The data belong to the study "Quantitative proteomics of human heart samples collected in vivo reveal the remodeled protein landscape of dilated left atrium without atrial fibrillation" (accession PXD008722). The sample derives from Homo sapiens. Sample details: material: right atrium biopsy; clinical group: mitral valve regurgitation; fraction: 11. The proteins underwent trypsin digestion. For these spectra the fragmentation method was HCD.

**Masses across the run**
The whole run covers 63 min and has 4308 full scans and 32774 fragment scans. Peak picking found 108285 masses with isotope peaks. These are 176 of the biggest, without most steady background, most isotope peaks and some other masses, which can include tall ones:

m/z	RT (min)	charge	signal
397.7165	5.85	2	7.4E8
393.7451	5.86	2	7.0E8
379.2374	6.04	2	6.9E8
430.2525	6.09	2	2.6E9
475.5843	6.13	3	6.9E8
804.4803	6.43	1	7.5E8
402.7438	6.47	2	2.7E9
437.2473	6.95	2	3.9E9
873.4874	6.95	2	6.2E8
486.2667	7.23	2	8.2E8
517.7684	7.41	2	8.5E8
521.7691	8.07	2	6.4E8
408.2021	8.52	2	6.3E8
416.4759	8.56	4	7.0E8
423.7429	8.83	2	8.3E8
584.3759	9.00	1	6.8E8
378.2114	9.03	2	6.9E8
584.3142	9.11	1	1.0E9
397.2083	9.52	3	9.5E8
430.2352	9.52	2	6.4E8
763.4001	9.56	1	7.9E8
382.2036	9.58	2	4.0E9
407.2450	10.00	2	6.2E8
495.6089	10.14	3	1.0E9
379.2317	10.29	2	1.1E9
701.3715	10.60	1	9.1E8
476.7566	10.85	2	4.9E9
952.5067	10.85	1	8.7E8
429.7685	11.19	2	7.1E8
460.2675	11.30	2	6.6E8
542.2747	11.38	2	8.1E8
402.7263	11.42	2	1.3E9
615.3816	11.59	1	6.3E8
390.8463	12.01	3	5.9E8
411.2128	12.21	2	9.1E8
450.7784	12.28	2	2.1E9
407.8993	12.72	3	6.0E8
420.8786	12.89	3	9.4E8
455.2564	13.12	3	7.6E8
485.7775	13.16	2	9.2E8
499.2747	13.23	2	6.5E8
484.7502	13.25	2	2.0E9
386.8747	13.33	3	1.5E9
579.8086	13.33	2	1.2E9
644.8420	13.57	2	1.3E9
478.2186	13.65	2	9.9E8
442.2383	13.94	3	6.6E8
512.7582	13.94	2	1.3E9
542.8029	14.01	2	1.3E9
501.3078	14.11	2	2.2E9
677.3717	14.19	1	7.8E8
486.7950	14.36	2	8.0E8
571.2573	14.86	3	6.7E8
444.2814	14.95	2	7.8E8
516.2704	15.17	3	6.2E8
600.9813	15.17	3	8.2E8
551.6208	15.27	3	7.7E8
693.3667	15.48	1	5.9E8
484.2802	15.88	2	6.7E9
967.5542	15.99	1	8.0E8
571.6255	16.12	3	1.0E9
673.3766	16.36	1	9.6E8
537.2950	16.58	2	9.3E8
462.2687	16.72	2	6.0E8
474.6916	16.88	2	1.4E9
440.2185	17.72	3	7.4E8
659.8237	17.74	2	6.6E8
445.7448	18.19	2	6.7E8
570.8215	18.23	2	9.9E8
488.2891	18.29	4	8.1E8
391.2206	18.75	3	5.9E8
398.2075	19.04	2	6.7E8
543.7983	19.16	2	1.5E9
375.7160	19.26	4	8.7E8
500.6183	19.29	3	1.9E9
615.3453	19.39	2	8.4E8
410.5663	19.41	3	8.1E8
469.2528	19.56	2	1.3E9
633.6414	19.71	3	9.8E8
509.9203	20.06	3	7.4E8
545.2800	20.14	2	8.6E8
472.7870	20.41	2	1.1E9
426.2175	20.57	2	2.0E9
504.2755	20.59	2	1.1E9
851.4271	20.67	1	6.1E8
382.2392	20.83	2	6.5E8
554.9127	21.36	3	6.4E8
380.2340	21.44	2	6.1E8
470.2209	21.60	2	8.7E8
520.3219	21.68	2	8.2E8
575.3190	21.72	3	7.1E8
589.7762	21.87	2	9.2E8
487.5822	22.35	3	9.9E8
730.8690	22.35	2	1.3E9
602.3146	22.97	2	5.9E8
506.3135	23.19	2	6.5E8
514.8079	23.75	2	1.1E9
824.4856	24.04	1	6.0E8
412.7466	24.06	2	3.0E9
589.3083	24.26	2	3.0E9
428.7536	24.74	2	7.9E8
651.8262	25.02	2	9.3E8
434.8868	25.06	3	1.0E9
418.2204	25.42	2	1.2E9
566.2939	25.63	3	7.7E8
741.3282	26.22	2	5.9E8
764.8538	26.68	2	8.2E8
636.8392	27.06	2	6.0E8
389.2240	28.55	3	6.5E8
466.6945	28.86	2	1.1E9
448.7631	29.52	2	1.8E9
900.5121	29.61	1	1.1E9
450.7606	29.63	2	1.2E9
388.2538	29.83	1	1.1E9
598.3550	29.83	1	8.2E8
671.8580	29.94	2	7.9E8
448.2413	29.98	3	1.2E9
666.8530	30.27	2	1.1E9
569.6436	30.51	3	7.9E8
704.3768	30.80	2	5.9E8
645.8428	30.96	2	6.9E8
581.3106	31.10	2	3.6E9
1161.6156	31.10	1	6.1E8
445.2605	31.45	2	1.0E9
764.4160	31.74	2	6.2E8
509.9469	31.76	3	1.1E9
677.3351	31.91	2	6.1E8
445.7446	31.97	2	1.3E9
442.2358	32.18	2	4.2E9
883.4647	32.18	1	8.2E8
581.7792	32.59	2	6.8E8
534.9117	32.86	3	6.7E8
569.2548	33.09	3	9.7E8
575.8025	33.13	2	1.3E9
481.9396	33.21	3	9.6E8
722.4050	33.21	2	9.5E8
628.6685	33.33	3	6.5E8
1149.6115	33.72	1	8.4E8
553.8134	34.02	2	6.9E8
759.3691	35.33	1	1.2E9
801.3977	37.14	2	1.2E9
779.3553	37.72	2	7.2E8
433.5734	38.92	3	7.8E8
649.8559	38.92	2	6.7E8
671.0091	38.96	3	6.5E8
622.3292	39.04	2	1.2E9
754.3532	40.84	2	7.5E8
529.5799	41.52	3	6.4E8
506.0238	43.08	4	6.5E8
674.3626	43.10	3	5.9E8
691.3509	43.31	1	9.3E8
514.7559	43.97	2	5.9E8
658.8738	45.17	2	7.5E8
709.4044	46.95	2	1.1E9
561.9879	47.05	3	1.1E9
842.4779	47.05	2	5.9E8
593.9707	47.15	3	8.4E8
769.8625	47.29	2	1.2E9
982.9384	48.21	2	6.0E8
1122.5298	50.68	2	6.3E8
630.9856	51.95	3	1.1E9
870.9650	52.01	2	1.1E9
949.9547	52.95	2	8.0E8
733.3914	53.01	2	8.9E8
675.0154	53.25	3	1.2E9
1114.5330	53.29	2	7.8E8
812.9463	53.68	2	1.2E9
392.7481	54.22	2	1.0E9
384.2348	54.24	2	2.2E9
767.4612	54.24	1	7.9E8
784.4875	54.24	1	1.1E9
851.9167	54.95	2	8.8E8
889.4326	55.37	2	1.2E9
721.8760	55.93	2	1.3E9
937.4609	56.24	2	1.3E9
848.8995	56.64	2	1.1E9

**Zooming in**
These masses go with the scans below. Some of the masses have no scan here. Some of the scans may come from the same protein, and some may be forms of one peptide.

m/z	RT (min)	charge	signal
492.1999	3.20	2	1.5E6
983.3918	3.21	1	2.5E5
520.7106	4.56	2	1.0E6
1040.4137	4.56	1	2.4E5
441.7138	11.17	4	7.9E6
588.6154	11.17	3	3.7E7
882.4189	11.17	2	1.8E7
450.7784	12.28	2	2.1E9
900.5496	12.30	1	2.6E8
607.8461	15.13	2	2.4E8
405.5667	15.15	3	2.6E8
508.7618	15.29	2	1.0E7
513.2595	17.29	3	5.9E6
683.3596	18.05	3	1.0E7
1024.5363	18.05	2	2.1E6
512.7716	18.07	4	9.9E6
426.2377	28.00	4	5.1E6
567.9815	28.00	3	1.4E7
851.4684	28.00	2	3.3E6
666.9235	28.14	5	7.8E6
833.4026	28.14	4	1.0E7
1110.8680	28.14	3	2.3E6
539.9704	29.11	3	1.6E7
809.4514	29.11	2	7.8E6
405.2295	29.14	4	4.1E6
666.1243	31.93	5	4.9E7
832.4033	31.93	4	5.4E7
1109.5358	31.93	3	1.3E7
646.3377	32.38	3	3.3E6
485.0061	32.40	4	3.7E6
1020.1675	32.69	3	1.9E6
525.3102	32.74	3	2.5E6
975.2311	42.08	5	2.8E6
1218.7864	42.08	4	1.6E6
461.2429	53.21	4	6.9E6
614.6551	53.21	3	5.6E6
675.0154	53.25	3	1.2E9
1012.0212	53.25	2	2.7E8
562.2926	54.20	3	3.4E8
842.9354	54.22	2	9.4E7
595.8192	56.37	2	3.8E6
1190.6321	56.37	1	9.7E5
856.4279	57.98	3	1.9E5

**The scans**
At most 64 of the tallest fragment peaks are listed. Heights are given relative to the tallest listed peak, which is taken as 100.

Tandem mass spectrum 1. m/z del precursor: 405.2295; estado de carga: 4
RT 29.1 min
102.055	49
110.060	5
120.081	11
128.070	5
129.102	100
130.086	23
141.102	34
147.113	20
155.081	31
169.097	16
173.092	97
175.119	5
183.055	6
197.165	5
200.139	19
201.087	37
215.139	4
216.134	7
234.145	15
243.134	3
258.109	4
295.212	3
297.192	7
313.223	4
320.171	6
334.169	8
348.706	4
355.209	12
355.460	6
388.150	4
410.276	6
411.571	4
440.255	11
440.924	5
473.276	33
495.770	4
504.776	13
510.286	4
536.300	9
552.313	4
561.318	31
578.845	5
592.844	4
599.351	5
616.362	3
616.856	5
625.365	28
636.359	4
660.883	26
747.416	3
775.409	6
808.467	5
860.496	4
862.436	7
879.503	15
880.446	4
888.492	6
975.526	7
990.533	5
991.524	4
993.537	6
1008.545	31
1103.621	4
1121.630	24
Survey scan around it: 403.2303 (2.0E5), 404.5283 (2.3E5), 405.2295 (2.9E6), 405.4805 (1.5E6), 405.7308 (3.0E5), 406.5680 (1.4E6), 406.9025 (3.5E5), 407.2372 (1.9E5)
Potential peptides: {"AEPAKIEAFRASLSK": 0.99}
Assigned peaks: 129.102 -> y1-H2O, 173.092 -> a2, 102.055 -> immonium E, 201.087 -> b2, 141.102 -> int PA-CO, 473.276 -> y13^3, 1008.545 -> y9, 561.318 -> y10^2, 625.365 -> y11^2, 660.883 -> y12^2, 1121.630 -> y10, 130.086 -> y1-NH3, 147.113 -> y1, 200.139 -> int AK, 169.097 -> int PA, 234.145 -> y2, 879.503 -> y8, 504.776 -> y9^2, 355.209 -> y13^4, 440.255 -> y8^2, 120.081 -> immonium F, 297.192 -> int PAK, 216.134 -> y2-H2O, 410.276 -> int PAKI, 355.460 -> y13^4 isotope, 616.856 -> y11-NH3^2, 808.467 -> y7, 990.533 -> y9-H2O, 440.924 -> y12^3, 313.223 -> int AKI, 552.313 -> y10-H2O^2, 991.524 -> y9-NH3, 1103.621 -> y10-H2O, 495.770 -> y9-H2O^2, 215.139 -> int IE-CO, 243.134 -> int IE, 616.362 -> y11-H2O^2

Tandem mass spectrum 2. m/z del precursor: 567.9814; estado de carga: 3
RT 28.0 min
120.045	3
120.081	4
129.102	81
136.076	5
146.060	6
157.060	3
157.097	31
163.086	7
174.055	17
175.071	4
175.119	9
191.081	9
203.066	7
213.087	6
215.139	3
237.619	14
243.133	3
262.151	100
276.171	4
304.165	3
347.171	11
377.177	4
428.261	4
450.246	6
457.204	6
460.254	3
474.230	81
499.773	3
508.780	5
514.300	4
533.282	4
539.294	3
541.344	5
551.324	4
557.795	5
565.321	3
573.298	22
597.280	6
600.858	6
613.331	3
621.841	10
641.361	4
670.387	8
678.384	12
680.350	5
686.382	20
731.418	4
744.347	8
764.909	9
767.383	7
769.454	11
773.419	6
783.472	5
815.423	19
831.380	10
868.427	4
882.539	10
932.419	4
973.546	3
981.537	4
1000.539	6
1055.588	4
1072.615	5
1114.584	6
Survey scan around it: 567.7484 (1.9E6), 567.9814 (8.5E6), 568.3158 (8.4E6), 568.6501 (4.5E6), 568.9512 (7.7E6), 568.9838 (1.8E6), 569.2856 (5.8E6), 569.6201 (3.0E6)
Potential peptides: {"GVW(+3.99)LKNGKELVPDSR": 0.90}
Assigned peaks: 262.151 -> y2, 474.230 -> y4, 129.102 -> a2, 157.097 -> b2, 573.298 -> y5, 686.382 -> y6, 815.423 -> y7, 237.619 -> y4^2, 678.384 -> y12^2, 347.171 -> b3, 621.841 -> y11^2, 764.909 -> y13-NH3^2, 175.119 -> y1, 203.066 -> int DS, 773.419 -> y13^2, 213.087 -> int PD, 1114.584 -> y10, 1000.539 -> y9, 457.204 -> y4-NH3, 508.780 -> b9^2, 557.795 -> y10^2, 276.171 -> int W(+3.99)L-CO, 175.071 -> int DS-CO, 428.261 -> int KNGK, 377.177 -> y3, 243.133 -> int EL, 460.254 -> b4, 215.139 -> int EL-CO, 304.165 -> int W(+3.99)L, 565.321 -> b10^2, 499.773 -> b9-H2O^2, 613.331 -> y11-NH3^2

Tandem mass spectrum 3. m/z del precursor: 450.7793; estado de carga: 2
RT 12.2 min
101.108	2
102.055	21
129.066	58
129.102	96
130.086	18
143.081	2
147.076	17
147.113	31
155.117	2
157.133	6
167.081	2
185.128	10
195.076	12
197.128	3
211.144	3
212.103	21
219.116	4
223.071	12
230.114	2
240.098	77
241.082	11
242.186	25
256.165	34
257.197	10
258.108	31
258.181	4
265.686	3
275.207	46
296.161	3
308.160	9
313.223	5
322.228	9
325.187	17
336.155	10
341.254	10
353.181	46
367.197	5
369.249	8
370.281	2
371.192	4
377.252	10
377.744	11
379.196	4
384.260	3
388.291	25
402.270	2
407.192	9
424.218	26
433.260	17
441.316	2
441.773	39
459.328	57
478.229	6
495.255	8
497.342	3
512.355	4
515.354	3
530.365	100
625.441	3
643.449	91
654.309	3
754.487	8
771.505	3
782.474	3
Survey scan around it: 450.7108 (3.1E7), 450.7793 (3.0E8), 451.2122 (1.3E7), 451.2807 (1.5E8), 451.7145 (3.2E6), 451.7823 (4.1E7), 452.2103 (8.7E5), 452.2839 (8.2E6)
Potential peptides: {"EQLAALKK": 0.99}
Assigned peaks: 530.365 -> y5, 129.102 -> y1-H2O, 643.449 -> y6, 240.098 -> b2-H2O, 459.328 -> y4, 275.207 -> y2, 353.181 -> b3-H2O, 441.773 -> parent-H2O^2, 256.165 -> int LAA, 147.113 -> y1, 258.108 -> b2, 424.218 -> b4-H2O, 242.186 -> int LK, 388.291 -> y3, 102.055 -> a1, 130.086 -> y1-NH3, 241.082 -> b2-NH3, 377.744 -> y7-NH3^2, 257.197 -> y2-H2O, 185.128 -> int LA, 322.228 -> y6^2, 369.249 -> int LAAL, 754.487 -> y7-NH3, 495.255 -> b5-H2O, 157.133 -> int LA-CO, 313.223 -> int ALK, 371.192 -> b3, 258.181 -> y2-NH3, 384.260 -> int AALK, 771.505 -> y7, 265.686 -> y5^2, 230.114 -> a2, 441.316 -> y4-H2O, 143.081 -> int AA, 370.281 -> y3-H2O, 101.108 -> immonium K

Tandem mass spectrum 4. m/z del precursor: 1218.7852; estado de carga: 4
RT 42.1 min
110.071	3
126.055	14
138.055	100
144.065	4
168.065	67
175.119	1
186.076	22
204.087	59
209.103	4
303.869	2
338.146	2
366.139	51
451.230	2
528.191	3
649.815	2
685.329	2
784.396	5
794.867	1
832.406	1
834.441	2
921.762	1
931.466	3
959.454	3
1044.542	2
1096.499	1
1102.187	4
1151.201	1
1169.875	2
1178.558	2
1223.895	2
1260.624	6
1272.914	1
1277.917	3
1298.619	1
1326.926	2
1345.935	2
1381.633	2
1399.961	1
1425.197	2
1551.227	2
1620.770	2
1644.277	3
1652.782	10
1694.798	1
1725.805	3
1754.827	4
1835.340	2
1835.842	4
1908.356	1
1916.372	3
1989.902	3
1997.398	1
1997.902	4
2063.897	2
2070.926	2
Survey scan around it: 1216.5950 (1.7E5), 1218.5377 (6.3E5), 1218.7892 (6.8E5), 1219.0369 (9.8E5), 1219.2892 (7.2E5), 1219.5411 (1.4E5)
Potential peptides: {"HAELSFVFLTDGVTGN(+1768.64)DSLHESAHSM(+15.99)RK at M+2": 0.90}
Assigned peaks: 138.055 -> ox HexNAc fragment, 168.065 -> ox HexNAc-2H2O, 204.087 -> ox HexNAc, 366.139 -> ox HexHexNAc, 186.076 -> ox HexNAc-H2O, 1652.782 -> Y1^2, 1260.624 -> b11, 784.396 -> b7, 209.103 -> b2, 144.065 -> ox HexNAc fragment, 1835.842 -> Y3^2 isotope, 1997.902 -> Y5^2 isotope, 1102.187 -> Y1^3, 1277.917 -> Y4^3, 931.466 -> b8, 1916.372 -> Y4^2, 1725.805 -> Y1+Fuc^2, 528.191 -> ox Hex2HexNAc, 110.071 -> immonium H, 1169.875 -> Y2^3, 1223.895 -> Y3^3, 685.329 -> b6, 649.815 -> y11^2, 1044.542 -> b9, 451.230 -> b4, 1551.227 -> Y0^2, 1835.340 -> Y3^2, 338.146 -> b3, 1298.619 -> y11, 832.406 -> y7, 1997.398 -> Y5^2

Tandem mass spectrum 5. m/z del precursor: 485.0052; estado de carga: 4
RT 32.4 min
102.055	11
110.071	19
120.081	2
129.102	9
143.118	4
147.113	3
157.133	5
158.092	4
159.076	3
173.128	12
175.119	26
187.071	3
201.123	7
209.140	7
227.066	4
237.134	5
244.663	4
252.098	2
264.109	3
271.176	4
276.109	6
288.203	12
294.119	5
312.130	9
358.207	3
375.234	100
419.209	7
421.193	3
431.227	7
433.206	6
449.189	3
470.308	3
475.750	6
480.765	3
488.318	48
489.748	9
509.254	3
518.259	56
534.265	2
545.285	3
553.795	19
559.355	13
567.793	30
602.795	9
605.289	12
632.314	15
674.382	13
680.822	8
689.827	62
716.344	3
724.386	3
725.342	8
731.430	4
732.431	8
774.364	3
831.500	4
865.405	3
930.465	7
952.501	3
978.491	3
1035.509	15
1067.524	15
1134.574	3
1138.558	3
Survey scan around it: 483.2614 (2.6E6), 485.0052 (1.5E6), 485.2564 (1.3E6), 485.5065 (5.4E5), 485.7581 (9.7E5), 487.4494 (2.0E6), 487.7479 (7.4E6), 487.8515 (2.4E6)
Potential peptides: {"SSHHRPYLGVEDALSIR": 0.99}
Assigned peaks: 375.234 -> y3, 689.827 -> b12^2, 518.259 -> b9^2, 488.318 -> y4, 567.793 -> b10^2, 175.119 -> y1, 110.071 -> immonium H, 632.314 -> b11^2, 1035.509 -> b9, 559.355 -> y5, 674.382 -> y6, 173.128 -> int LS-CO, 605.289 -> b5, 288.203 -> y2, 102.055 -> immonium E, 312.130 -> b3, 489.748 -> b8^2, 725.342 -> b13^2, 680.822 -> b12-H2O^2, 201.123 -> int LS, 431.227 -> int HHR, 433.206 -> b7^2, 294.119 -> b3-H2O, 158.092 -> y1-NH3, 271.176 -> y2-NH3, 244.663 -> y4^2, 470.308 -> y4-H2O, 449.189 -> b4, 716.344 -> b13-H2O^2, 358.207 -> y3-NH3, 865.405 -> b7, 1134.574 -> b10, 509.254 -> b9-H2O^2, 159.076 -> int DA-CO, 978.491 -> b8, 421.193 -> a4, 187.071 -> int DA

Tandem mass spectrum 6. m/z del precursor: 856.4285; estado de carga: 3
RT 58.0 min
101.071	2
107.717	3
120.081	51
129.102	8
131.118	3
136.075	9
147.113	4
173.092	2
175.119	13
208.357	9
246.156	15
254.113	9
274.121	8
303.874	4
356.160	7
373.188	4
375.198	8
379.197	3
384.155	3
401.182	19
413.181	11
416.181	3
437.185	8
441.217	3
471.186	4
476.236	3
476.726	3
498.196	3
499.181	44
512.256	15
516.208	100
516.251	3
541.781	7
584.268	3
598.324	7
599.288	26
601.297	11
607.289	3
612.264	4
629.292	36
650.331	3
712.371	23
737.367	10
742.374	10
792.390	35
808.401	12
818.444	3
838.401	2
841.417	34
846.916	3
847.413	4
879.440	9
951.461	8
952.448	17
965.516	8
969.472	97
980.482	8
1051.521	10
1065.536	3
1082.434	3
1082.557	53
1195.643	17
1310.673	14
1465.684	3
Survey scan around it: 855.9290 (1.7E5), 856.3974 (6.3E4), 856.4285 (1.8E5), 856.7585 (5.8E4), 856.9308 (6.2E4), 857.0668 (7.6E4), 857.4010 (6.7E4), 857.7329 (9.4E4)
Potential peptides: {"SYRWMRLN(+0.98)FDLIQELSHEAR at M+2": 0.75, "SYRWMRLNFDLIQELSHEAR at M+3": 0.15}
The extra dalton could be deamidation or an isotope peak.
Assigned peaks, taking the likeliest candidate: 969.472 -> y8, 1082.557 -> y9, 120.081 -> immonium F, 841.417 -> y7, 599.288 -> y5, 712.371 -> y6, 952.448 -> y8-NH3, 1195.643 -> y10, 246.156 -> y2, 512.256 -> y4, 1310.673 -> y11, 175.119 -> y1, 136.075 -> immonium Y, 951.461 -> y8-H2O, 375.198 -> y3, 541.781 -> y9^2, 598.324 -> y10^2, 476.726 -> y8-NH3^2, 476.236 -> y8-H2O^2, 1065.536 -> y9-NH3, 101.071 -> immonium Q

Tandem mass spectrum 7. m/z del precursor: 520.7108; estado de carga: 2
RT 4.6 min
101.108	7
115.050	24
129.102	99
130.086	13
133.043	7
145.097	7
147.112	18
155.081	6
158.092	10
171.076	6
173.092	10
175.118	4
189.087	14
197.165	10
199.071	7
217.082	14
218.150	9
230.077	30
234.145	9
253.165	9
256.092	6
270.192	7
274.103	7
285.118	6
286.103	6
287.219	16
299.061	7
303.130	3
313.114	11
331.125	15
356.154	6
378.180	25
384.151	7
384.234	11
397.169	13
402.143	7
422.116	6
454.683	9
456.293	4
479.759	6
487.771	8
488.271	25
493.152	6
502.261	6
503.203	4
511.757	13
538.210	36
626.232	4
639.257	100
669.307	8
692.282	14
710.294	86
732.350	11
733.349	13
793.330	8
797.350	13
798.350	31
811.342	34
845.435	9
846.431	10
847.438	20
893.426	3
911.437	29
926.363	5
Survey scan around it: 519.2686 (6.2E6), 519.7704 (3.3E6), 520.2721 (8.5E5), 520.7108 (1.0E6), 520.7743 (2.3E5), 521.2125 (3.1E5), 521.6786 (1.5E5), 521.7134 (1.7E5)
Potential peptides: {"GGDTATC(+57.02)C(+57.02)AK": 0.99}
Assigned peaks: 639.257 -> y5, 129.102 -> y1-H2O, 710.294 -> y6, 538.210 -> y4, 811.342 -> y7, 230.077 -> b3, 378.180 -> y3, 115.050 -> b2, 147.112 -> y1, 331.125 -> b4, 217.082 -> int DT, 692.282 -> y6-H2O, 189.087 -> int DT-CO, 130.086 -> y1-NH3, 397.169 -> y7-H2O^2, 313.114 -> b4-H2O, 173.092 -> int TA, 454.683 -> y8-H2O^2, 218.150 -> y2, 793.330 -> y7-H2O, 101.108 -> immonium K, 384.151 -> b5-H2O, 274.103 -> int GDT, 145.097 -> int TA-CO, 199.071 -> int DT-H2O, 133.043 -> immonium C(cam), 493.152 -> int ATC(+57.02)C(+57.02), 155.081 -> int TA-H2O, 256.092 -> int GDT-H2O, 422.116 -> int TC(+57.02)C(+57.02), 926.363 -> y8, 503.203 -> b6, 303.130 -> a4

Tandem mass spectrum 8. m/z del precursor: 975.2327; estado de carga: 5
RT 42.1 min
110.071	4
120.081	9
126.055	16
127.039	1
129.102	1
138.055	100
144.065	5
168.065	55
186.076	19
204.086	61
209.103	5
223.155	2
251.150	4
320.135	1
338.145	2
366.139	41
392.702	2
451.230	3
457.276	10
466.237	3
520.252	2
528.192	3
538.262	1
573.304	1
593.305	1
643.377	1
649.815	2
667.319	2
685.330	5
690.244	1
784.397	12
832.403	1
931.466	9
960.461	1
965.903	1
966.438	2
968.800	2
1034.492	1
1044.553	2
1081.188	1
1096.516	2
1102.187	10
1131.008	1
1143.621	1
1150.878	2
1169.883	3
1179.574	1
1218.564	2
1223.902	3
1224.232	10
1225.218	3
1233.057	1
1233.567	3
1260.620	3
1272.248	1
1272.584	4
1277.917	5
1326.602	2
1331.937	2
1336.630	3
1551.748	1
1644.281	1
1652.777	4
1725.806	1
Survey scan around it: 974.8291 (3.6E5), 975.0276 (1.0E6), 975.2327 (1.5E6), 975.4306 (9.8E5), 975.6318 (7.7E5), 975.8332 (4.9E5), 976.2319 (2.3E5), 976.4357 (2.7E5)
Potential peptides: {"HAELSFVFLTDGVTGN(+1768.64)DSLHESAHSM(+15.99)RK at M+2": 0.90}
Assigned peaks: 138.055 -> ox HexNAc fragment, 204.086 -> ox HexNAc, 168.065 -> ox HexNAc-2H2O, 366.139 -> ox HexHexNAc, 186.076 -> ox HexNAc-H2O, 784.397 -> b7, 1224.232 -> Y3^3 isotope, 1102.187 -> Y1^3, 120.081 -> immonium F, 931.466 -> b8, 685.330 -> b6, 1277.917 -> Y4^3, 209.103 -> b2, 144.065 -> ox HexNAc fragment, 1652.777 -> Y1^2, 110.071 -> immonium H, 251.150 -> int LH, 1223.902 -> Y3^3, 528.192 -> ox Hex2HexNAc, 1169.883 -> Y2^3, 466.237 -> b8^2, 1260.620 -> b11, 451.230 -> b4, 1331.937 -> Y5^3, 1044.553 -> b9, 1218.564 -> Y2+Fuc^3, 667.319 -> b6-H2O, 649.815 -> y11^2, 223.155 -> int LH-CO, 338.145 -> b3, 1150.878 -> Y1+Fuc^3, 392.702 -> b7^2, 520.252 -> b5-H2O, 573.304 -> b10^2, 1725.806 -> Y1+Fuc^2, 538.262 -> b5, 320.135 -> b3-H2O, 1034.492 -> Y0^3, 832.403 -> y7, 129.102 -> y1-H2O

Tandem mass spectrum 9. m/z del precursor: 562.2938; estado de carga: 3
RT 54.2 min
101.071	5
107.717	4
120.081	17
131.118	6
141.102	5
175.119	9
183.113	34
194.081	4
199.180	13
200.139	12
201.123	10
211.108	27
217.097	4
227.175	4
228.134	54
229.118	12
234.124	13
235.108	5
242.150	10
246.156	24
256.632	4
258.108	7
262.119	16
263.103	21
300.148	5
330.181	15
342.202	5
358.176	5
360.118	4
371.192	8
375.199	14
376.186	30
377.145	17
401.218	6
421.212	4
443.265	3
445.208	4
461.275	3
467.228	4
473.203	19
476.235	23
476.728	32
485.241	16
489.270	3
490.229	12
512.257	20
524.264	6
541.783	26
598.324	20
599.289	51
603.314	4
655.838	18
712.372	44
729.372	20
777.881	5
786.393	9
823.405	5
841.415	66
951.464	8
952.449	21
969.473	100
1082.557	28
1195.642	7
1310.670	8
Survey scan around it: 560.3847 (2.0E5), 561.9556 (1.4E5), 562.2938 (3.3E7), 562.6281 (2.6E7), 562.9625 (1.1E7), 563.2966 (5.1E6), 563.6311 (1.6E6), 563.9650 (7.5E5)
Potential peptides: {"LNFDLIQELSHEAR": 0.99}
Assigned peaks: 969.473 -> y8, 841.415 -> y7, 228.134 -> b2, 599.289 -> y5, 712.372 -> y6, 183.113 -> int LS-H2O, 476.728 -> y8-NH3^2, 376.186 -> int FDL, 1082.557 -> y9, 211.108 -> b2-NH3, 541.783 -> y9^2, 246.156 -> y2, 476.235 -> y8-H2O^2, 263.103 -> int FD, 952.449 -> y8-NH3, 729.372 -> y12^2, 512.257 -> y4, 598.324 -> y10^2, 473.203 -> b4-NH3, 655.838 -> b11^2, 120.081 -> immonium F, 377.145 -> int NFD, 485.241 -> y8^2, 262.119 -> int NF, 375.199 -> b3, 234.124 -> int NF-CO, 199.180 -> int LI-CO, 200.139 -> a2, 490.229 -> b4, 229.118 -> int DL, 242.150 -> int IQ, 201.123 -> int LS, 175.119 -> y1, 786.393 -> y13^2, 951.464 -> y8-H2O, 371.192 -> int IQE, 1310.670 -> b11, 258.108 -> int QE, 1195.642 -> y10, 823.405 -> y7-H2O, 777.881 -> y13-NH3^2, 235.108 -> int FD-CO, 101.071 -> immonium Q, 342.202 -> int DLI, 300.148 -> y5^2, 358.176 -> b3-NH3, 603.314 -> b5, 467.228 -> int ELSH, 421.212 -> y7^2, 256.632 -> y4^2, 227.175 -> int LI, 489.270 -> int FDLI

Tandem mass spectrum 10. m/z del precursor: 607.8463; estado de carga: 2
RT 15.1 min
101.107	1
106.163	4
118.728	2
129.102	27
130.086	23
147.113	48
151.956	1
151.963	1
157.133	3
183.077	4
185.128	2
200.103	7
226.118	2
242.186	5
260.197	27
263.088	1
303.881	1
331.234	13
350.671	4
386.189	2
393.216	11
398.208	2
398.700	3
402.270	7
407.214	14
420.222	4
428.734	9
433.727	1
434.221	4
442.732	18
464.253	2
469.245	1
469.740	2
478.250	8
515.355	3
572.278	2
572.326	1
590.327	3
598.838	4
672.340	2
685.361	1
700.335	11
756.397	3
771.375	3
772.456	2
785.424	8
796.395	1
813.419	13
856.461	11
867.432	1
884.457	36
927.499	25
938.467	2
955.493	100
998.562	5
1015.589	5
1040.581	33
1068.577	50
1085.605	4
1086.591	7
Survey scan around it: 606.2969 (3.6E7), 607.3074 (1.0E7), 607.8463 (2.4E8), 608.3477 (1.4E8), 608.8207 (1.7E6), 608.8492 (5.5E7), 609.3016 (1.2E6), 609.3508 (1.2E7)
Potential peptides: {"AQSREQLAALK": 0.99}
Assigned peaks: 955.493 -> b9, 1068.577 -> b10, 147.113 -> y1, 884.457 -> b8, 1040.581 -> a10, 129.102 -> y1-H2O, 260.197 -> y2, 927.499 -> a9, 130.086 -> y1-NH3, 442.732 -> b8^2, 407.214 -> b7^2, 813.419 -> b7, 331.234 -> y3, 856.461 -> a8, 700.335 -> b6, 478.250 -> b9^2, 785.424 -> a7, 402.270 -> y4, 200.103 -> b2, 998.562 -> y9-NH3, 242.186 -> y2-H2O, 1015.589 -> y9, 598.838 -> parent-H2O^2, 434.221 -> b8-NH3^2, 350.671 -> b6^2, 183.077 -> b2-NH3, 398.700 -> b7-NH3^2, 515.355 -> y5, 157.133 -> int LA-CO, 938.467 -> b9-NH3, 772.456 -> y7, 572.278 -> b5, 398.208 -> b7-H2O^2, 672.340 -> a6, 185.128 -> int LA, 469.740 -> b9-NH3^2, 101.107 -> immonium K, 433.727 -> b8-H2O^2, 796.395 -> b7-NH3, 469.245 -> b9-H2O^2, 867.432 -> b8-NH3, 572.326 -> y10^2

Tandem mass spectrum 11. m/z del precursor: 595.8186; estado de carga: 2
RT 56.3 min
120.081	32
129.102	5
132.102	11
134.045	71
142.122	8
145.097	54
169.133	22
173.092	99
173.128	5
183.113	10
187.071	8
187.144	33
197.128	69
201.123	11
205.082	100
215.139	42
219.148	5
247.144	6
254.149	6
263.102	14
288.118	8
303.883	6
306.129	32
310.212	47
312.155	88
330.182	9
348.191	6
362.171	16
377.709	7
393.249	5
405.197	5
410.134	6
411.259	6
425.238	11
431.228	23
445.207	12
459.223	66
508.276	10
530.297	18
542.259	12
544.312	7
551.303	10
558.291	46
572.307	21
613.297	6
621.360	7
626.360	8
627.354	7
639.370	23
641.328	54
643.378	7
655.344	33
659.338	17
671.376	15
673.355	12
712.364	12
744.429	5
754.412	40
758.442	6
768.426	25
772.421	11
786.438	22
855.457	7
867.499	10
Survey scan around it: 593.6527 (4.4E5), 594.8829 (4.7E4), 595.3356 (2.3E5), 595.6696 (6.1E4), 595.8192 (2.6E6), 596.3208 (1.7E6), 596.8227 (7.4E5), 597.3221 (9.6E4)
Potential peptides: {"ITLPVDFVTAD": 0.99}
Assigned peaks: 205.082 -> y2, 312.155 -> int PVD, 134.045 -> y1, 197.128 -> b2-H2O, 459.223 -> int PVDF, 310.212 -> b3-H2O, 558.291 -> int PVDFV, 215.139 -> b2, 187.144 -> a2, 120.081 -> immonium F, 306.129 -> y3, 768.426 -> b7-H2O, 639.370 -> b6, 786.438 -> b7, 659.338 -> int PVDFVT, 362.171 -> int VDF, 425.238 -> int LPVD, 867.499 -> b8-H2O, 330.182 -> int FVT-H2O, 187.071 -> y2-H2O, 288.118 -> y3-H2O, 621.360 -> b6-H2O, 411.259 -> int TLPV, 758.442 -> a7, 348.191 -> int FVT, 405.197 -> y4

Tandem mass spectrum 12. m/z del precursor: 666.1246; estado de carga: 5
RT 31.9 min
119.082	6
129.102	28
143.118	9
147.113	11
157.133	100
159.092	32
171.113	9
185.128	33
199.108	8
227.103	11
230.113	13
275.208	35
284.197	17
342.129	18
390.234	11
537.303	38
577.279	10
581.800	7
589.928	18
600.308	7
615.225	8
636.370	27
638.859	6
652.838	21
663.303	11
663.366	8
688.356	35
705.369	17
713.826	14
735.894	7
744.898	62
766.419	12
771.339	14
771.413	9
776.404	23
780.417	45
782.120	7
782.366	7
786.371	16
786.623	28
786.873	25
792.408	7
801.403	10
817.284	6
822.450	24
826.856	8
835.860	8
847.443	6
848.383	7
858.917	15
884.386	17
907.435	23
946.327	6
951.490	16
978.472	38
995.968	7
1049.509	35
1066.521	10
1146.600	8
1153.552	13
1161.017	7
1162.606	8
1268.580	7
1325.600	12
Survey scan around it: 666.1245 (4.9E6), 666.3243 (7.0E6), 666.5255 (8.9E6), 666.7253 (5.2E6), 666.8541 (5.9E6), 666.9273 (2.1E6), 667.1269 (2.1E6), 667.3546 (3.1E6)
Potential peptides: {"AITQGNKAPARPAPDAPEDTGDSDEWVFDKK": 0.99}
Assigned peaks: 157.133 -> a2, 744.898 -> b15^2, 780.417 -> b16^2, 537.303 -> y4, 275.208 -> y2, 185.128 -> b2, 159.092 -> immonium W, 129.102 -> y1-H2O, 636.370 -> y5, 822.450 -> y6, 589.928 -> y15^3, 342.129 -> int PED, 884.386 -> y15^2, 951.490 -> y7, 771.339 -> y13^2, 713.826 -> y12^2, 230.113 -> int TQ, 1153.552 -> y9, 1325.600 -> y11, 766.419 -> b8-H2O, 147.113 -> y1, 663.303 -> y11^2, 227.103 -> int PE, 390.234 -> y3, 1066.521 -> y8, 577.279 -> y9^2, 771.413 -> b16-H2O^2, 835.860 -> y14^2, 826.856 -> y14-H2O^2, 199.108 -> int PE-CO, 615.225 -> int PEDTGD, 735.894 -> b15-H2O^2, 1268.580 -> y10, 638.859 -> b13^2
Another precursor seems to contribute: GILAADESTGSIAK (2+, m/z 666.85): 171.113 -> b2, 284.197 -> b3, 663.366 -> y7, 792.408 -> y8, 907.435 -> y9, 978.472 -> y10, 1049.509 -> y11

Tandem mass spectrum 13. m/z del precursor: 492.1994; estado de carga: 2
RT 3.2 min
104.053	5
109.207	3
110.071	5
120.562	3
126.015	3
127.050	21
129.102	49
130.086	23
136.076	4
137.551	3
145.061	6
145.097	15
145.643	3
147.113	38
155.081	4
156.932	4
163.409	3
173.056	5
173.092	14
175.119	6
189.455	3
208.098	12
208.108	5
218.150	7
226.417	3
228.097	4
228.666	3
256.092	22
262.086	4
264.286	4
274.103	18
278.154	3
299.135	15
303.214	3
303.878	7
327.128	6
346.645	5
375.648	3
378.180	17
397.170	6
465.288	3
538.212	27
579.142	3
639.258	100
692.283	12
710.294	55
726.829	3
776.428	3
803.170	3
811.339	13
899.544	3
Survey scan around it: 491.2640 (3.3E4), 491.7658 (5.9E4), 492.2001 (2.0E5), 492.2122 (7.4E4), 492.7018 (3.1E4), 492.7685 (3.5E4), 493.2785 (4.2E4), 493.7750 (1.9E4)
Compared with scan 7, the neutral mass is about 57.02 Da lighter. Shared peaks include that scan's y1, y2, y3, y4, y5, y6 and y7. Shifted by that mass: that scan's b3 to 173.056 (b2 here), b4 to 274.103 (b3 here).
Potential peptides: {"GDTATC(+57.02)C(+57.02)AK": 0.99}
Assigned peaks: 639.258 -> y5, 710.294 -> y6, 129.102 -> y1-H2O, 147.113 -> y1, 538.212 -> y4, 130.086 -> y1-NH3, 256.092 -> b3-H2O, 274.103 -> b3, 378.180 -> y3, 145.097 -> int TA-CO, 173.092 -> int TA, 811.339 -> y7, 692.283 -> y6-H2O, 218.150 -> y2, 145.061 -> a2, 327.128 -> b4-H2O, 397.170 -> y7-H2O^2, 173.056 -> b2, 346.645 -> y6-H2O^2, 155.081 -> int TA-H2O, 262.086 -> int TC(+57.02)

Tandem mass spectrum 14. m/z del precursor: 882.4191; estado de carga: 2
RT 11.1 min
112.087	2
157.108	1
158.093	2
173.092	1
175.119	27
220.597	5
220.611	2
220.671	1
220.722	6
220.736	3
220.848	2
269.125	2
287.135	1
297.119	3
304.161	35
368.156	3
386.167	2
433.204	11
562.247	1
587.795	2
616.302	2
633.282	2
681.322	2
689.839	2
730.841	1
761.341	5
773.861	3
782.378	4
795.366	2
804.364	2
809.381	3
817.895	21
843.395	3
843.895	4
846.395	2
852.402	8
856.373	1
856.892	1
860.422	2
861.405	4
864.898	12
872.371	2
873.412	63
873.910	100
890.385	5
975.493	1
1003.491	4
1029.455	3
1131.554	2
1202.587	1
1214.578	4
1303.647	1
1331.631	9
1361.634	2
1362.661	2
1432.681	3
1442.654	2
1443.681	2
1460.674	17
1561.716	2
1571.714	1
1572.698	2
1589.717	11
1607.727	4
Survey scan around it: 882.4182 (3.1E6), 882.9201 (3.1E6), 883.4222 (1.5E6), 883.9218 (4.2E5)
Potential peptides: {"EAGGAFGKREQAEEER": 0.99}
Assigned peaks: 873.910 -> parent-NH3^2, 873.412 -> parent-H2O^2, 304.161 -> y2, 175.119 -> y1, 817.895 -> y15^2, 1460.674 -> b14, 433.204 -> y3, 1589.717 -> b15, 1331.631 -> b13, 890.385 -> y7, 761.341 -> y6, 1003.491 -> b10, 1214.578 -> y10-NH3, 782.378 -> y14^2, 368.156 -> b5-H2O, 809.381 -> y15-NH3^2, 1029.455 -> y8-NH3, 1432.681 -> y12-NH3, 773.861 -> y14-NH3^2, 297.119 -> b4-H2O, 633.282 -> y5, 1561.716 -> a15, 872.371 -> y7-H2O, 1361.634 -> y11-NH3, 112.087 -> immonium R-NH3, 689.839 -> y11^2, 1442.654 -> b14-H2O, 386.167 -> b5, 616.302 -> y10^2, 795.366 -> b15^2, 587.795 -> y9^2, 1572.698 -> b15-NH3, 681.322 -> y11-NH3^2, 1131.554 -> b11, 158.093 -> y1-NH3, 1202.587 -> b12, 730.841 -> b14^2, 975.493 -> a10, 562.247 -> y4, 157.108 -> y1-H2O, 1571.714 -> b15-H2O, 173.092 -> a2, 287.135 -> y2-NH3

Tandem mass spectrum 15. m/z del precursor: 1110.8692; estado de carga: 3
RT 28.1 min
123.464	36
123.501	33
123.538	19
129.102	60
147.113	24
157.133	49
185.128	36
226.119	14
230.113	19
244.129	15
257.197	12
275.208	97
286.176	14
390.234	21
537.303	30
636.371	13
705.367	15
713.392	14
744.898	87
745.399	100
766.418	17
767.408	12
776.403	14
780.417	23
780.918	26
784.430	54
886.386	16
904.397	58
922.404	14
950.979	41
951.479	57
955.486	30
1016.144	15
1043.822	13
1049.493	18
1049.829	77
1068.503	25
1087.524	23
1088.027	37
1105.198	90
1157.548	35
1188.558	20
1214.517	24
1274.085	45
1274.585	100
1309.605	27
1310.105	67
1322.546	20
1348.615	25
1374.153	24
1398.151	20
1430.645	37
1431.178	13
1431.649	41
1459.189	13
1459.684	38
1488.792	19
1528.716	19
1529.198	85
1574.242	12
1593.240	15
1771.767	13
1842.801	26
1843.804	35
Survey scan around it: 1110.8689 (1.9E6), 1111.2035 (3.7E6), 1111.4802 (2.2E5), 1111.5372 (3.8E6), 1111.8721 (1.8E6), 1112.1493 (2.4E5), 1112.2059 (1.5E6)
Relative to scan 12, the neutral mass is about 4.00 Da heavier. The peaks in common include scan 12's b2, b15^2, b16^2, y1, y2, y3, y4 and y5. Moved by the same mass, divided by the ion's charge: that scan's y7 to 955.486, y9 to 1157.548, y15^2 to 886.386.
Potential peptides: {"AITQGNKAPARPAPDAPEDTGDSDEW(+3.99)VFDKK": 0.85, "none of these": 0.15}
Assigned peaks: 1274.585 -> y23^2 isotope, 745.399 -> b15^2 isotope, 275.208 -> y2, 1105.198 -> parent-NH3^3, 744.898 -> b15^2, 1310.105 -> y24^2 isotope, 129.102 -> y1-H2O, 951.479 -> b19^2 isotope, 784.430 -> b8, 157.133 -> a2, 1274.085 -> y23^2, 1431.649 -> y12 isotope, 950.979 -> b19^2, 1459.684 -> y27^2 isotope, 1088.027 -> b22^2 isotope, 1430.645 -> y12, 185.128 -> b2, 1157.548 -> y9, 1843.804 -> y16 isotope, 955.486 -> y7, 537.303 -> y4, 1309.605 -> y24^2, 780.918 -> b16^2 isotope, 1842.801 -> y16, 147.113 -> y1, 1087.524 -> b22^2, 780.417 -> b16^2, 390.234 -> y3, 1188.558 -> b24^2, 1488.792 -> b15, 230.113 -> int TQ, 1049.493 -> y29^3, 766.418 -> b8-H2O, 886.386 -> y15^2, 244.129 -> int DK, 713.392 -> b7, 286.176 -> b3, 1459.189 -> y27^2, 636.371 -> y5, 1771.767 -> y15, 767.408 -> b8-NH3, 257.197 -> y2-H2O

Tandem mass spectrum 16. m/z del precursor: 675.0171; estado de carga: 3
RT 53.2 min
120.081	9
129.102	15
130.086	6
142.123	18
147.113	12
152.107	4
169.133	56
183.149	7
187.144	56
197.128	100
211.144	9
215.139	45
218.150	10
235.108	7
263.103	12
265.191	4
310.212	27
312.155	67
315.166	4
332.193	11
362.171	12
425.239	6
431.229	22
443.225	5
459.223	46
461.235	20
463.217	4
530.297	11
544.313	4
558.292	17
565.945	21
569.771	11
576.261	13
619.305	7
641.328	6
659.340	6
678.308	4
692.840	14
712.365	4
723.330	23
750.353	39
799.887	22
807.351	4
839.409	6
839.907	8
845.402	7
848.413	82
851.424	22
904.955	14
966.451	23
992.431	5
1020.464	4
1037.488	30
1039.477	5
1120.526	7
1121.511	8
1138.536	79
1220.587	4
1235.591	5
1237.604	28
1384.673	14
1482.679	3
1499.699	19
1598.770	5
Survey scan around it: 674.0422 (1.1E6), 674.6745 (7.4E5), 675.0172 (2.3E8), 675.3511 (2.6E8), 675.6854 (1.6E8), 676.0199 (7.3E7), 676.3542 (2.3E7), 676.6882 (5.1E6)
Compared with scan 11, the neutral mass is about 832.41 Da heavier. The peaks in common include scan 11's b2. Shifted by that mass: scan 11's y1 to 966.451 (y8 here), y2 to 1037.488 (y9 here), y3 to 1138.536 (y10 here), y4 to 1237.604 (y11 here).
Potential peptides: {"ITLPVDFVTADKFDENAK": 0.99}
Assigned peaks: 197.128 -> b2-H2O, 848.413 -> y15^2, 1138.536 -> y10, 312.155 -> int PVD, 187.144 -> a2, 459.223 -> int PVDF, 215.139 -> b2, 750.353 -> y13^2, 1037.488 -> y9, 1237.604 -> y11, 310.212 -> b3-H2O, 966.451 -> y8, 723.330 -> y6, 851.424 -> y7, 799.887 -> y14^2, 565.945 -> y15^3, 461.235 -> y4, 1499.699 -> y13, 558.292 -> int PVDFV, 129.102 -> y1-H2O, 904.955 -> y16^2, 692.840 -> y12^2, 1384.673 -> y12, 576.261 -> y5, 263.103 -> int DF, 147.113 -> y1, 362.171 -> y6^2, 332.193 -> y3, 569.771 -> y10^2, 218.150 -> y2, 211.144 -> int LP, 120.081 -> immonium F, 1121.511 -> y10-NH3, 839.907 -> y15-NH3^2, 183.149 -> int LP-CO, 235.108 -> int DF-CO, 619.305 -> y11^2, 1120.526 -> y10-H2O, 425.239 -> int LPVD, 839.409 -> y15-H2O^2, 659.340 -> int PVDFVT, 130.086 -> y1-NH3, 1598.770 -> y14, 443.225 -> y4-H2O, 315.166 -> y3-NH3, 1020.464 -> y9-NH3, 463.217 -> int DFVT, 1220.587 -> y11-NH3, 1482.679 -> y13-NH3

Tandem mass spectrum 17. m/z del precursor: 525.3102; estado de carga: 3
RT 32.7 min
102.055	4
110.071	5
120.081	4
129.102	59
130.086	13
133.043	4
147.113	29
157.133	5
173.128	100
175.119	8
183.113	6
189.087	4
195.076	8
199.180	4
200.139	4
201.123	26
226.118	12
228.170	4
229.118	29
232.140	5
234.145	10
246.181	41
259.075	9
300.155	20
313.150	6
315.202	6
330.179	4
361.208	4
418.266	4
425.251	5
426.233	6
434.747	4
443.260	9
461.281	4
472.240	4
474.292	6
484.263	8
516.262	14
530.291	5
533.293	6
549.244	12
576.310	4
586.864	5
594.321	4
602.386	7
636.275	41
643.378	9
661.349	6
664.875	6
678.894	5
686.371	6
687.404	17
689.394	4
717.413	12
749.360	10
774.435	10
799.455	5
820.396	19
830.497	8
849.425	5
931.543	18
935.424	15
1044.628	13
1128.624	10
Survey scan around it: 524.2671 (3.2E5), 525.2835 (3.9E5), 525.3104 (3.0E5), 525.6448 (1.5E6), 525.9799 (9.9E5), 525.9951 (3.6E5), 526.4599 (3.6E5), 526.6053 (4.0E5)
Potential peptides: {"SLSNKLTLDKLDVK": 0.99}
Assigned peaks: 173.128 -> a2, 129.102 -> y1-H2O, 246.181 -> y2, 147.113 -> y1, 229.118 -> int LD, 201.123 -> b2, 931.543 -> y8, 687.404 -> y12^2, 130.086 -> y1-NH3, 1044.628 -> y9, 717.413 -> y6, 443.260 -> int LSNK, 643.378 -> b6, 830.497 -> y7, 602.386 -> y5, 183.113 -> b2-H2O, 474.292 -> y4, 664.875 -> b12^2, 678.894 -> y12-NH3^2, 530.291 -> b5, 586.864 -> y10^2, 361.208 -> y3, 228.170 -> y2-H2O, 472.240 -> int DKLD, 330.179 -> int SNK

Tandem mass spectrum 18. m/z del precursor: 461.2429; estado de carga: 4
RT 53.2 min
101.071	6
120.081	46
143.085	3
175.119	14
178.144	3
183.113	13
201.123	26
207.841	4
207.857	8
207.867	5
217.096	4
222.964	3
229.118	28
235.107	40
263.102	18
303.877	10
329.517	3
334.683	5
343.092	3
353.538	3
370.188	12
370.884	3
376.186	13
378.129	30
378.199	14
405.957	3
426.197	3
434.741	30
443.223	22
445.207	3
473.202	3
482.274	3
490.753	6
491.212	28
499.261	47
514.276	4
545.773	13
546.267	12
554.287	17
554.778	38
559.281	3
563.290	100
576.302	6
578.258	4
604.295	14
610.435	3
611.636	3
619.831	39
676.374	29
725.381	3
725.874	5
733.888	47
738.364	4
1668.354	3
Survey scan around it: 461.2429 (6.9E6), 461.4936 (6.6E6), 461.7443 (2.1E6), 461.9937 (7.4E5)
Potential peptides: {"LN(+0.98)FDLIQELSHEARR": 0.98}
Assigned peaks: 563.290 -> y9^2, 733.888 -> y12^2, 499.261 -> y8^2, 120.081 -> immonium F, 235.107 -> int N(+0.98)F-CO, 619.831 -> y10^2, 554.778 -> y9-NH3^2, 434.741 -> y7^2, 378.129 -> int N(+0.98)FD, 676.374 -> y11^2, 491.212 -> b4, 229.118 -> b2, 201.123 -> a2, 263.102 -> int N(+0.98)F, 554.287 -> y9-H2O^2, 378.199 -> y6^2, 175.119 -> y1, 604.295 -> b5, 376.186 -> b3, 576.302 -> a5, 101.071 -> immonium Q, 334.683 -> y5^2, 738.364 -> y6-NH3, 514.276 -> y4-NH3, 725.381 -> y12-NH3^2, 473.202 -> b4-H2O

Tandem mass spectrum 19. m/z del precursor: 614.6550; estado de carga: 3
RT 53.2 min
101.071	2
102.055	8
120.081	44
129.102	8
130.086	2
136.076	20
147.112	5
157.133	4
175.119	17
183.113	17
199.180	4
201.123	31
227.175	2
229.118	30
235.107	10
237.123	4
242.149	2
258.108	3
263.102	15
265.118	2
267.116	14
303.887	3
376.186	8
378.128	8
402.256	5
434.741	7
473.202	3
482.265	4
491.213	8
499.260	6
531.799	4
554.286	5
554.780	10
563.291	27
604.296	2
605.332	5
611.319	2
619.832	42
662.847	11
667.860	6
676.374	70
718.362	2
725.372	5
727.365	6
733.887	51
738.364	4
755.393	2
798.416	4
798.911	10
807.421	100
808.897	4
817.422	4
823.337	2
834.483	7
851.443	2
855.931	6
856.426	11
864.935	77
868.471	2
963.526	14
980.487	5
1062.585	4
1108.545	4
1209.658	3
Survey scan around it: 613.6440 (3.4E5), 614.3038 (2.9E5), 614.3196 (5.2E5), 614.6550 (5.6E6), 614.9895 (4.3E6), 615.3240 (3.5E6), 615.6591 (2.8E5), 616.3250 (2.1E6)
The same neutral mass as scan 18, at another charge and at about the same time. Recurring here: scan 18's b5, y1, y7^2, y8^2, y9^2, y10^2, y11^2 and y12^2.
Potential peptides: {"LN(+0.98)FDLIQELSHEARR": 0.99}
Assigned peaks: 807.421 -> y13^2, 864.935 -> y14^2, 676.374 -> y11^2, 733.887 -> y12^2, 120.081 -> immonium F, 619.832 -> y10^2, 201.123 -> a2, 229.118 -> b2, 563.291 -> y9^2, 175.119 -> y1, 263.102 -> int N(+0.98)F, 856.426 -> y14-NH3^2, 235.107 -> int N(+0.98)F-CO, 798.911 -> y13-NH3^2, 554.780 -> y9-NH3^2, 491.213 -> b4, 378.128 -> int N(+0.98)FD, 376.186 -> b3, 102.055 -> immonium E, 434.741 -> y7^2, 499.260 -> y8^2, 855.931 -> y14-H2O^2, 667.860 -> y11-NH3^2, 402.256 -> y3, 554.286 -> y9-H2O^2, 725.372 -> y12-NH3^2, 980.487 -> y8-NH3, 199.180 -> int LI-CO, 1108.545 -> y9-NH3, 738.364 -> y6-NH3, 798.416 -> y13-H2O^2, 258.108 -> int QE, 473.202 -> b4-H2O, 611.319 -> y10-NH3^2, 227.175 -> int LI, 755.393 -> y6, 101.071 -> immonium Q, 868.471 -> y7, 604.296 -> b5, 851.443 -> y7-NH3, 242.149 -> int IQ

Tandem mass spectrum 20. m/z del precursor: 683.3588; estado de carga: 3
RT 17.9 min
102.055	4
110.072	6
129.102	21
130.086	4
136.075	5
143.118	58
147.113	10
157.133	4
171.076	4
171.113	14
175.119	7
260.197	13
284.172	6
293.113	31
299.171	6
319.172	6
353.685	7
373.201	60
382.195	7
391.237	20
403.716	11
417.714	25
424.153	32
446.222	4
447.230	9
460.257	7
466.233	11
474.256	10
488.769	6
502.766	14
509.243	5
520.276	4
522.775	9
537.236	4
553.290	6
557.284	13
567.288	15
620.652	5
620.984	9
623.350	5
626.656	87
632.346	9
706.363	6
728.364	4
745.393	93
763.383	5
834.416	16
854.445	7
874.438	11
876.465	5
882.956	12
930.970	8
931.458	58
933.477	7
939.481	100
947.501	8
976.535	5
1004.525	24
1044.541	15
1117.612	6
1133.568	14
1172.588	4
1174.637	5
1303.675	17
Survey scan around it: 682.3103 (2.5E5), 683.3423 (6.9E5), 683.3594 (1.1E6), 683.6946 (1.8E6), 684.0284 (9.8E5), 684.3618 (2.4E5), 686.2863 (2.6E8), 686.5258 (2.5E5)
Potential peptides: {"GLP(+15.99)GPRGPQGALGEP(+15.99)GKQGSR": 0.90}
Assigned peaks: 939.481 -> y19^2, 745.393 -> y7, 626.656 -> y19^3, 373.201 -> y7^2, 931.458 -> y9, 143.118 -> a2, 1004.525 -> b11, 1303.675 -> b14, 1044.541 -> y10, 171.113 -> b2, 502.766 -> b11^2, 882.956 -> y18^2, 874.438 -> y8, 466.233 -> y9^2, 522.775 -> y10^2, 447.230 -> y4, 632.346 -> y6, 930.970 -> y19-NH3^2, 854.445 -> y17^2, 175.119 -> y1, 299.171 -> int P(+15.99)GK, 1117.612 -> b12, 319.172 -> y3, 1174.637 -> b13, 876.465 -> b9, 976.535 -> a11, 171.076 -> int P(+15.99)G, 102.055 -> immonium E, 728.364 -> y7-NH3

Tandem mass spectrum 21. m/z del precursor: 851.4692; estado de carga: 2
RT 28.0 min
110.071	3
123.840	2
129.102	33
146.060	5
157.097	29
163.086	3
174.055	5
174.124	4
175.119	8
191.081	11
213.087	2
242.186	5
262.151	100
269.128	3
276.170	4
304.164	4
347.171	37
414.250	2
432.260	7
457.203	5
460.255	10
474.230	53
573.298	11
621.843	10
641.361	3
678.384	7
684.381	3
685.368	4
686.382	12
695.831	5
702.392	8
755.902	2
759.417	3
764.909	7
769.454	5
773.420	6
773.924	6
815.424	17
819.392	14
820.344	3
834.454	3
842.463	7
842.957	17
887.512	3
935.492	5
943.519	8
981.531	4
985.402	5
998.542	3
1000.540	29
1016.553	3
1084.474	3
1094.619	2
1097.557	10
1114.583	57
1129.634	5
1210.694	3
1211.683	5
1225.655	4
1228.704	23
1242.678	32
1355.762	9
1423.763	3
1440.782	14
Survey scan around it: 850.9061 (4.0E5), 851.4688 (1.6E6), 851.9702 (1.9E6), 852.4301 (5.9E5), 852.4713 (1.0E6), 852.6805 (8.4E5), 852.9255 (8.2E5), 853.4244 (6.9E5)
Same neutral mass as scan 2, in a different charge state and at about the same time. The peaks in common include that scan's y5, y6, y7, y9, y10, y11^2, y12^2 and y13^2.
Potential peptides: {"GVW(+3.99)LKNGKELVPDSR": 0.90}
Assigned peaks: 262.151 -> y2, 1114.583 -> y10, 474.230 -> y4, 347.171 -> b3, 129.102 -> a2, 1242.678 -> y11, 157.097 -> b2, 1000.540 -> y9, 1228.704 -> b11, 842.957 -> parent-NH3^2, 815.424 -> y7, 1440.782 -> b13, 686.382 -> y6, 573.298 -> y5, 1097.557 -> y10-NH3, 460.255 -> b4, 621.843 -> y11^2, 1355.762 -> y12, 175.119 -> y1, 702.392 -> b6, 943.519 -> y8, 842.463 -> parent-H2O^2, 678.384 -> y12^2, 764.909 -> y13-NH3^2, 432.260 -> a4, 773.924 -> y13^2 isotope, 773.420 -> y13^2, 1129.634 -> b10, 242.186 -> int LK, 1211.683 -> b11-NH3, 457.203 -> y4-NH3, 1225.655 -> y11-NH3, 276.170 -> int W(+3.99)L-CO, 685.368 -> b6-NH3, 304.164 -> int W(+3.99)L, 1423.763 -> b13-NH3, 1210.694 -> b11-H2O, 684.381 -> b6-H2O, 887.512 -> b8, 998.542 -> b9-H2O, 759.417 -> b7, 1016.553 -> b9, 755.902 -> b14-NH3^2, 213.087 -> int PD

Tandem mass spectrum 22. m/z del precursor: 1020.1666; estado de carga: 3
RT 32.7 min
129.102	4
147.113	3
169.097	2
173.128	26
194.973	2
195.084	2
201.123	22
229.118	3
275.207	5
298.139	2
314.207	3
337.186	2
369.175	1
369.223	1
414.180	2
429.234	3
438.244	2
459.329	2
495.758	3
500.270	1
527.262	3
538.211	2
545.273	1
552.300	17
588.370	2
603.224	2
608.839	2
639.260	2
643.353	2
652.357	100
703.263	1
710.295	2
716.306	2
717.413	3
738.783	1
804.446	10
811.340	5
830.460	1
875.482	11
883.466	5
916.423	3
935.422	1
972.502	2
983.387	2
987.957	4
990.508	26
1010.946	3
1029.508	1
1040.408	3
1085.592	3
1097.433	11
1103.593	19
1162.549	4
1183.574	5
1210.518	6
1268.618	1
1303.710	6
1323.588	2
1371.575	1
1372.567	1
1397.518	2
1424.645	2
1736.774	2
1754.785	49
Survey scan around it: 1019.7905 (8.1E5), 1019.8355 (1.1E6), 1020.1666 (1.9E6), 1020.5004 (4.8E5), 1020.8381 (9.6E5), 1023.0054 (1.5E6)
Potential peptides: {"ALMDEVVKATSRGC(+57.02)ITIIGGGDTATC(+57.02)C(+57.02)AK at M+3": 0.90}
Assigned peaks: 1754.785 -> y17, 201.123 -> y2-NH3, 1097.433 -> y11, 1210.518 -> y12, 811.340 -> y7, 129.102 -> y1-H2O, 147.113 -> y1, 1040.408 -> y10, 639.260 -> y5, 538.211 -> y4, 710.295 -> y6, 1424.645 -> y14, 983.387 -> y9, 1736.774 -> y17-H2O, 1323.588 -> y13

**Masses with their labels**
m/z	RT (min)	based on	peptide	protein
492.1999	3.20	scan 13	GDTATC(+57.02)C(+57.02)AK	PGK1 (or a close relative)
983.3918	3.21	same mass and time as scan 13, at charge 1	GDTATC(+57.02)C(+57.02)AK	PGK1 (or a close relative)
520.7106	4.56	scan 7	GGDTATC(+57.02)C(+57.02)AK	PGK1 (or a close relative)
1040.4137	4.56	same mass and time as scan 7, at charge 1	GGDTATC(+57.02)C(+57.02)AK	PGK1 (or a close relative)
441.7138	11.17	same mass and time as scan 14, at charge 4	EAGGAFGKREQAEEER	ATP5IF1
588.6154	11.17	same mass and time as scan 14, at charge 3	EAGGAFGKREQAEEER	ATP5IF1
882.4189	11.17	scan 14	EAGGAFGKREQAEEER	ATP5IF1
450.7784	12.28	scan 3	EQLAALKK	ATP5IF1
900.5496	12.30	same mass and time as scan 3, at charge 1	EQLAALKK	ATP5IF1
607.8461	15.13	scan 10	AQSREQLAALK	ATP5IF1
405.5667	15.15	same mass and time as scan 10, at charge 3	AQSREQLAALK	ATP5IF1
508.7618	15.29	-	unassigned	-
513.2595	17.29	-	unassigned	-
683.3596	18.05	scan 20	GLP(+15.99)GPRGPQGALGEP(+15.99)GKQGSR	COL6A2
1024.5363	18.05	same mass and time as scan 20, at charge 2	GLP(+15.99)GPRGPQGALGEP(+15.99)GKQGSR	COL6A2
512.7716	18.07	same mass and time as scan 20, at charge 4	GLP(+15.99)GPRGPQGALGEP(+15.99)GKQGSR	COL6A2
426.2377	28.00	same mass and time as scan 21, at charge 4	GVW(+3.99)LKNGKELVPDSR	MYBPC3
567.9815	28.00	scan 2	GVW(+3.99)LKNGKELVPDSR	MYBPC3
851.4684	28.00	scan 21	GVW(+3.99)LKNGKELVPDSR	MYBPC3
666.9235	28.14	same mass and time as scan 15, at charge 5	AITQGNKAPARPAPDAPEDTGDSDEW(+3.99)VFDKK	MYBPC3
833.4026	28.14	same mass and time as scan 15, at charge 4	AITQGNKAPARPAPDAPEDTGDSDEW(+3.99)VFDKK	MYBPC3
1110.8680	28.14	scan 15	AITQGNKAPARPAPDAPEDTGDSDEW(+3.99)VFDKK	MYBPC3
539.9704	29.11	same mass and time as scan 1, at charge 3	AEPAKIEAFRASLSK	PGK1
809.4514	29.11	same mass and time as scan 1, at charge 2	AEPAKIEAFRASLSK	PGK1
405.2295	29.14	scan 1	AEPAKIEAFRASLSK	PGK1
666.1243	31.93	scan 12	AITQGNKAPARPAPDAPEDTGDSDEWVFDKK	MYBPC3
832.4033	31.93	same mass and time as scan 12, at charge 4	AITQGNKAPARPAPDAPEDTGDSDEWVFDKK	MYBPC3
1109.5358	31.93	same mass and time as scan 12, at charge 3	AITQGNKAPARPAPDAPEDTGDSDEWVFDKK	MYBPC3
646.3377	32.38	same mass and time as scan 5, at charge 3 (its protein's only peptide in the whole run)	SSHHRPYLGVEDALSIR	LRRFIP2 (rests on one peptide)
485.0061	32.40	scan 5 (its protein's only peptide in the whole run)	SSHHRPYLGVEDALSIR	LRRFIP2 (rests on one peptide)
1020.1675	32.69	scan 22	ALMDEVVKATSRGC(+57.02)ITIIGGGDTATC(+57.02)C(+57.02)AK at M+3	PGK1
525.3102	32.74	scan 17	SLSNKLTLDKLDVK	PGK1
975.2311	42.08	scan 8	HAELSFVFLTDGVTGN(+1768.64)DSLHESAHSM(+15.99)RK at M+2	COL6A2
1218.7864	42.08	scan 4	HAELSFVFLTDGVTGN(+1768.64)DSLHESAHSM(+15.99)RK at M+2	COL6A2
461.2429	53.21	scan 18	LN(+0.98)FDLIQELSHEARR	MYBPC3
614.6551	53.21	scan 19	LN(+0.98)FDLIQELSHEARR	MYBPC3
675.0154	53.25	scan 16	ITLPVDFVTADKFDENAK	PGK1
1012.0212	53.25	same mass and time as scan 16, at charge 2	ITLPVDFVTADKFDENAK	PGK1
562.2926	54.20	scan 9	LNFDLIQELSHEAR	MYBPC3
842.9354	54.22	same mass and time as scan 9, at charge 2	LNFDLIQELSHEAR	MYBPC3
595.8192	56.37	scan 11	ITLPVDFVTAD	PGK1
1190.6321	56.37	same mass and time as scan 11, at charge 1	ITLPVDFVTAD	PGK1
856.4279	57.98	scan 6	SYRWMRLN(+0.98)FDLIQELSHEAR at M+2 (uncertain)	MYBPC3

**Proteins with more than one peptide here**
- Scans 1, 7, 11, 13, 16, 17 and 22: 7 peptides of Phosphoglycerate kinase 1 (PGK1, P00558). These scans cover residues 2-15, 142-156, 280-297 and 354-382 of its 417 residues. 2 of the peptides could also come from a close relative.
- Scans 2, 6, 9, 12, 15, 18, 19 and 21: 5 peptides of Myosin-binding protein C, cardiac-type (MYBPC3, Q14896). These scans cover residues 575-589, 686-716 and 815-835 of its 1274 residues.
- Scans 3, 10 and 14: 3 peptides of ATPase inhibitor, mitochondrial (ATP5IF1, Q9UII2). These scans cover residues 42-57 and 61-72 of its 106 residues.
- Scans 4, 8 and 20: 2 peptides of Collagen alpha-2(VI) chain (COL6A2, P12110). These scans cover residues 469-489 and 939-966 of its 1019 residues.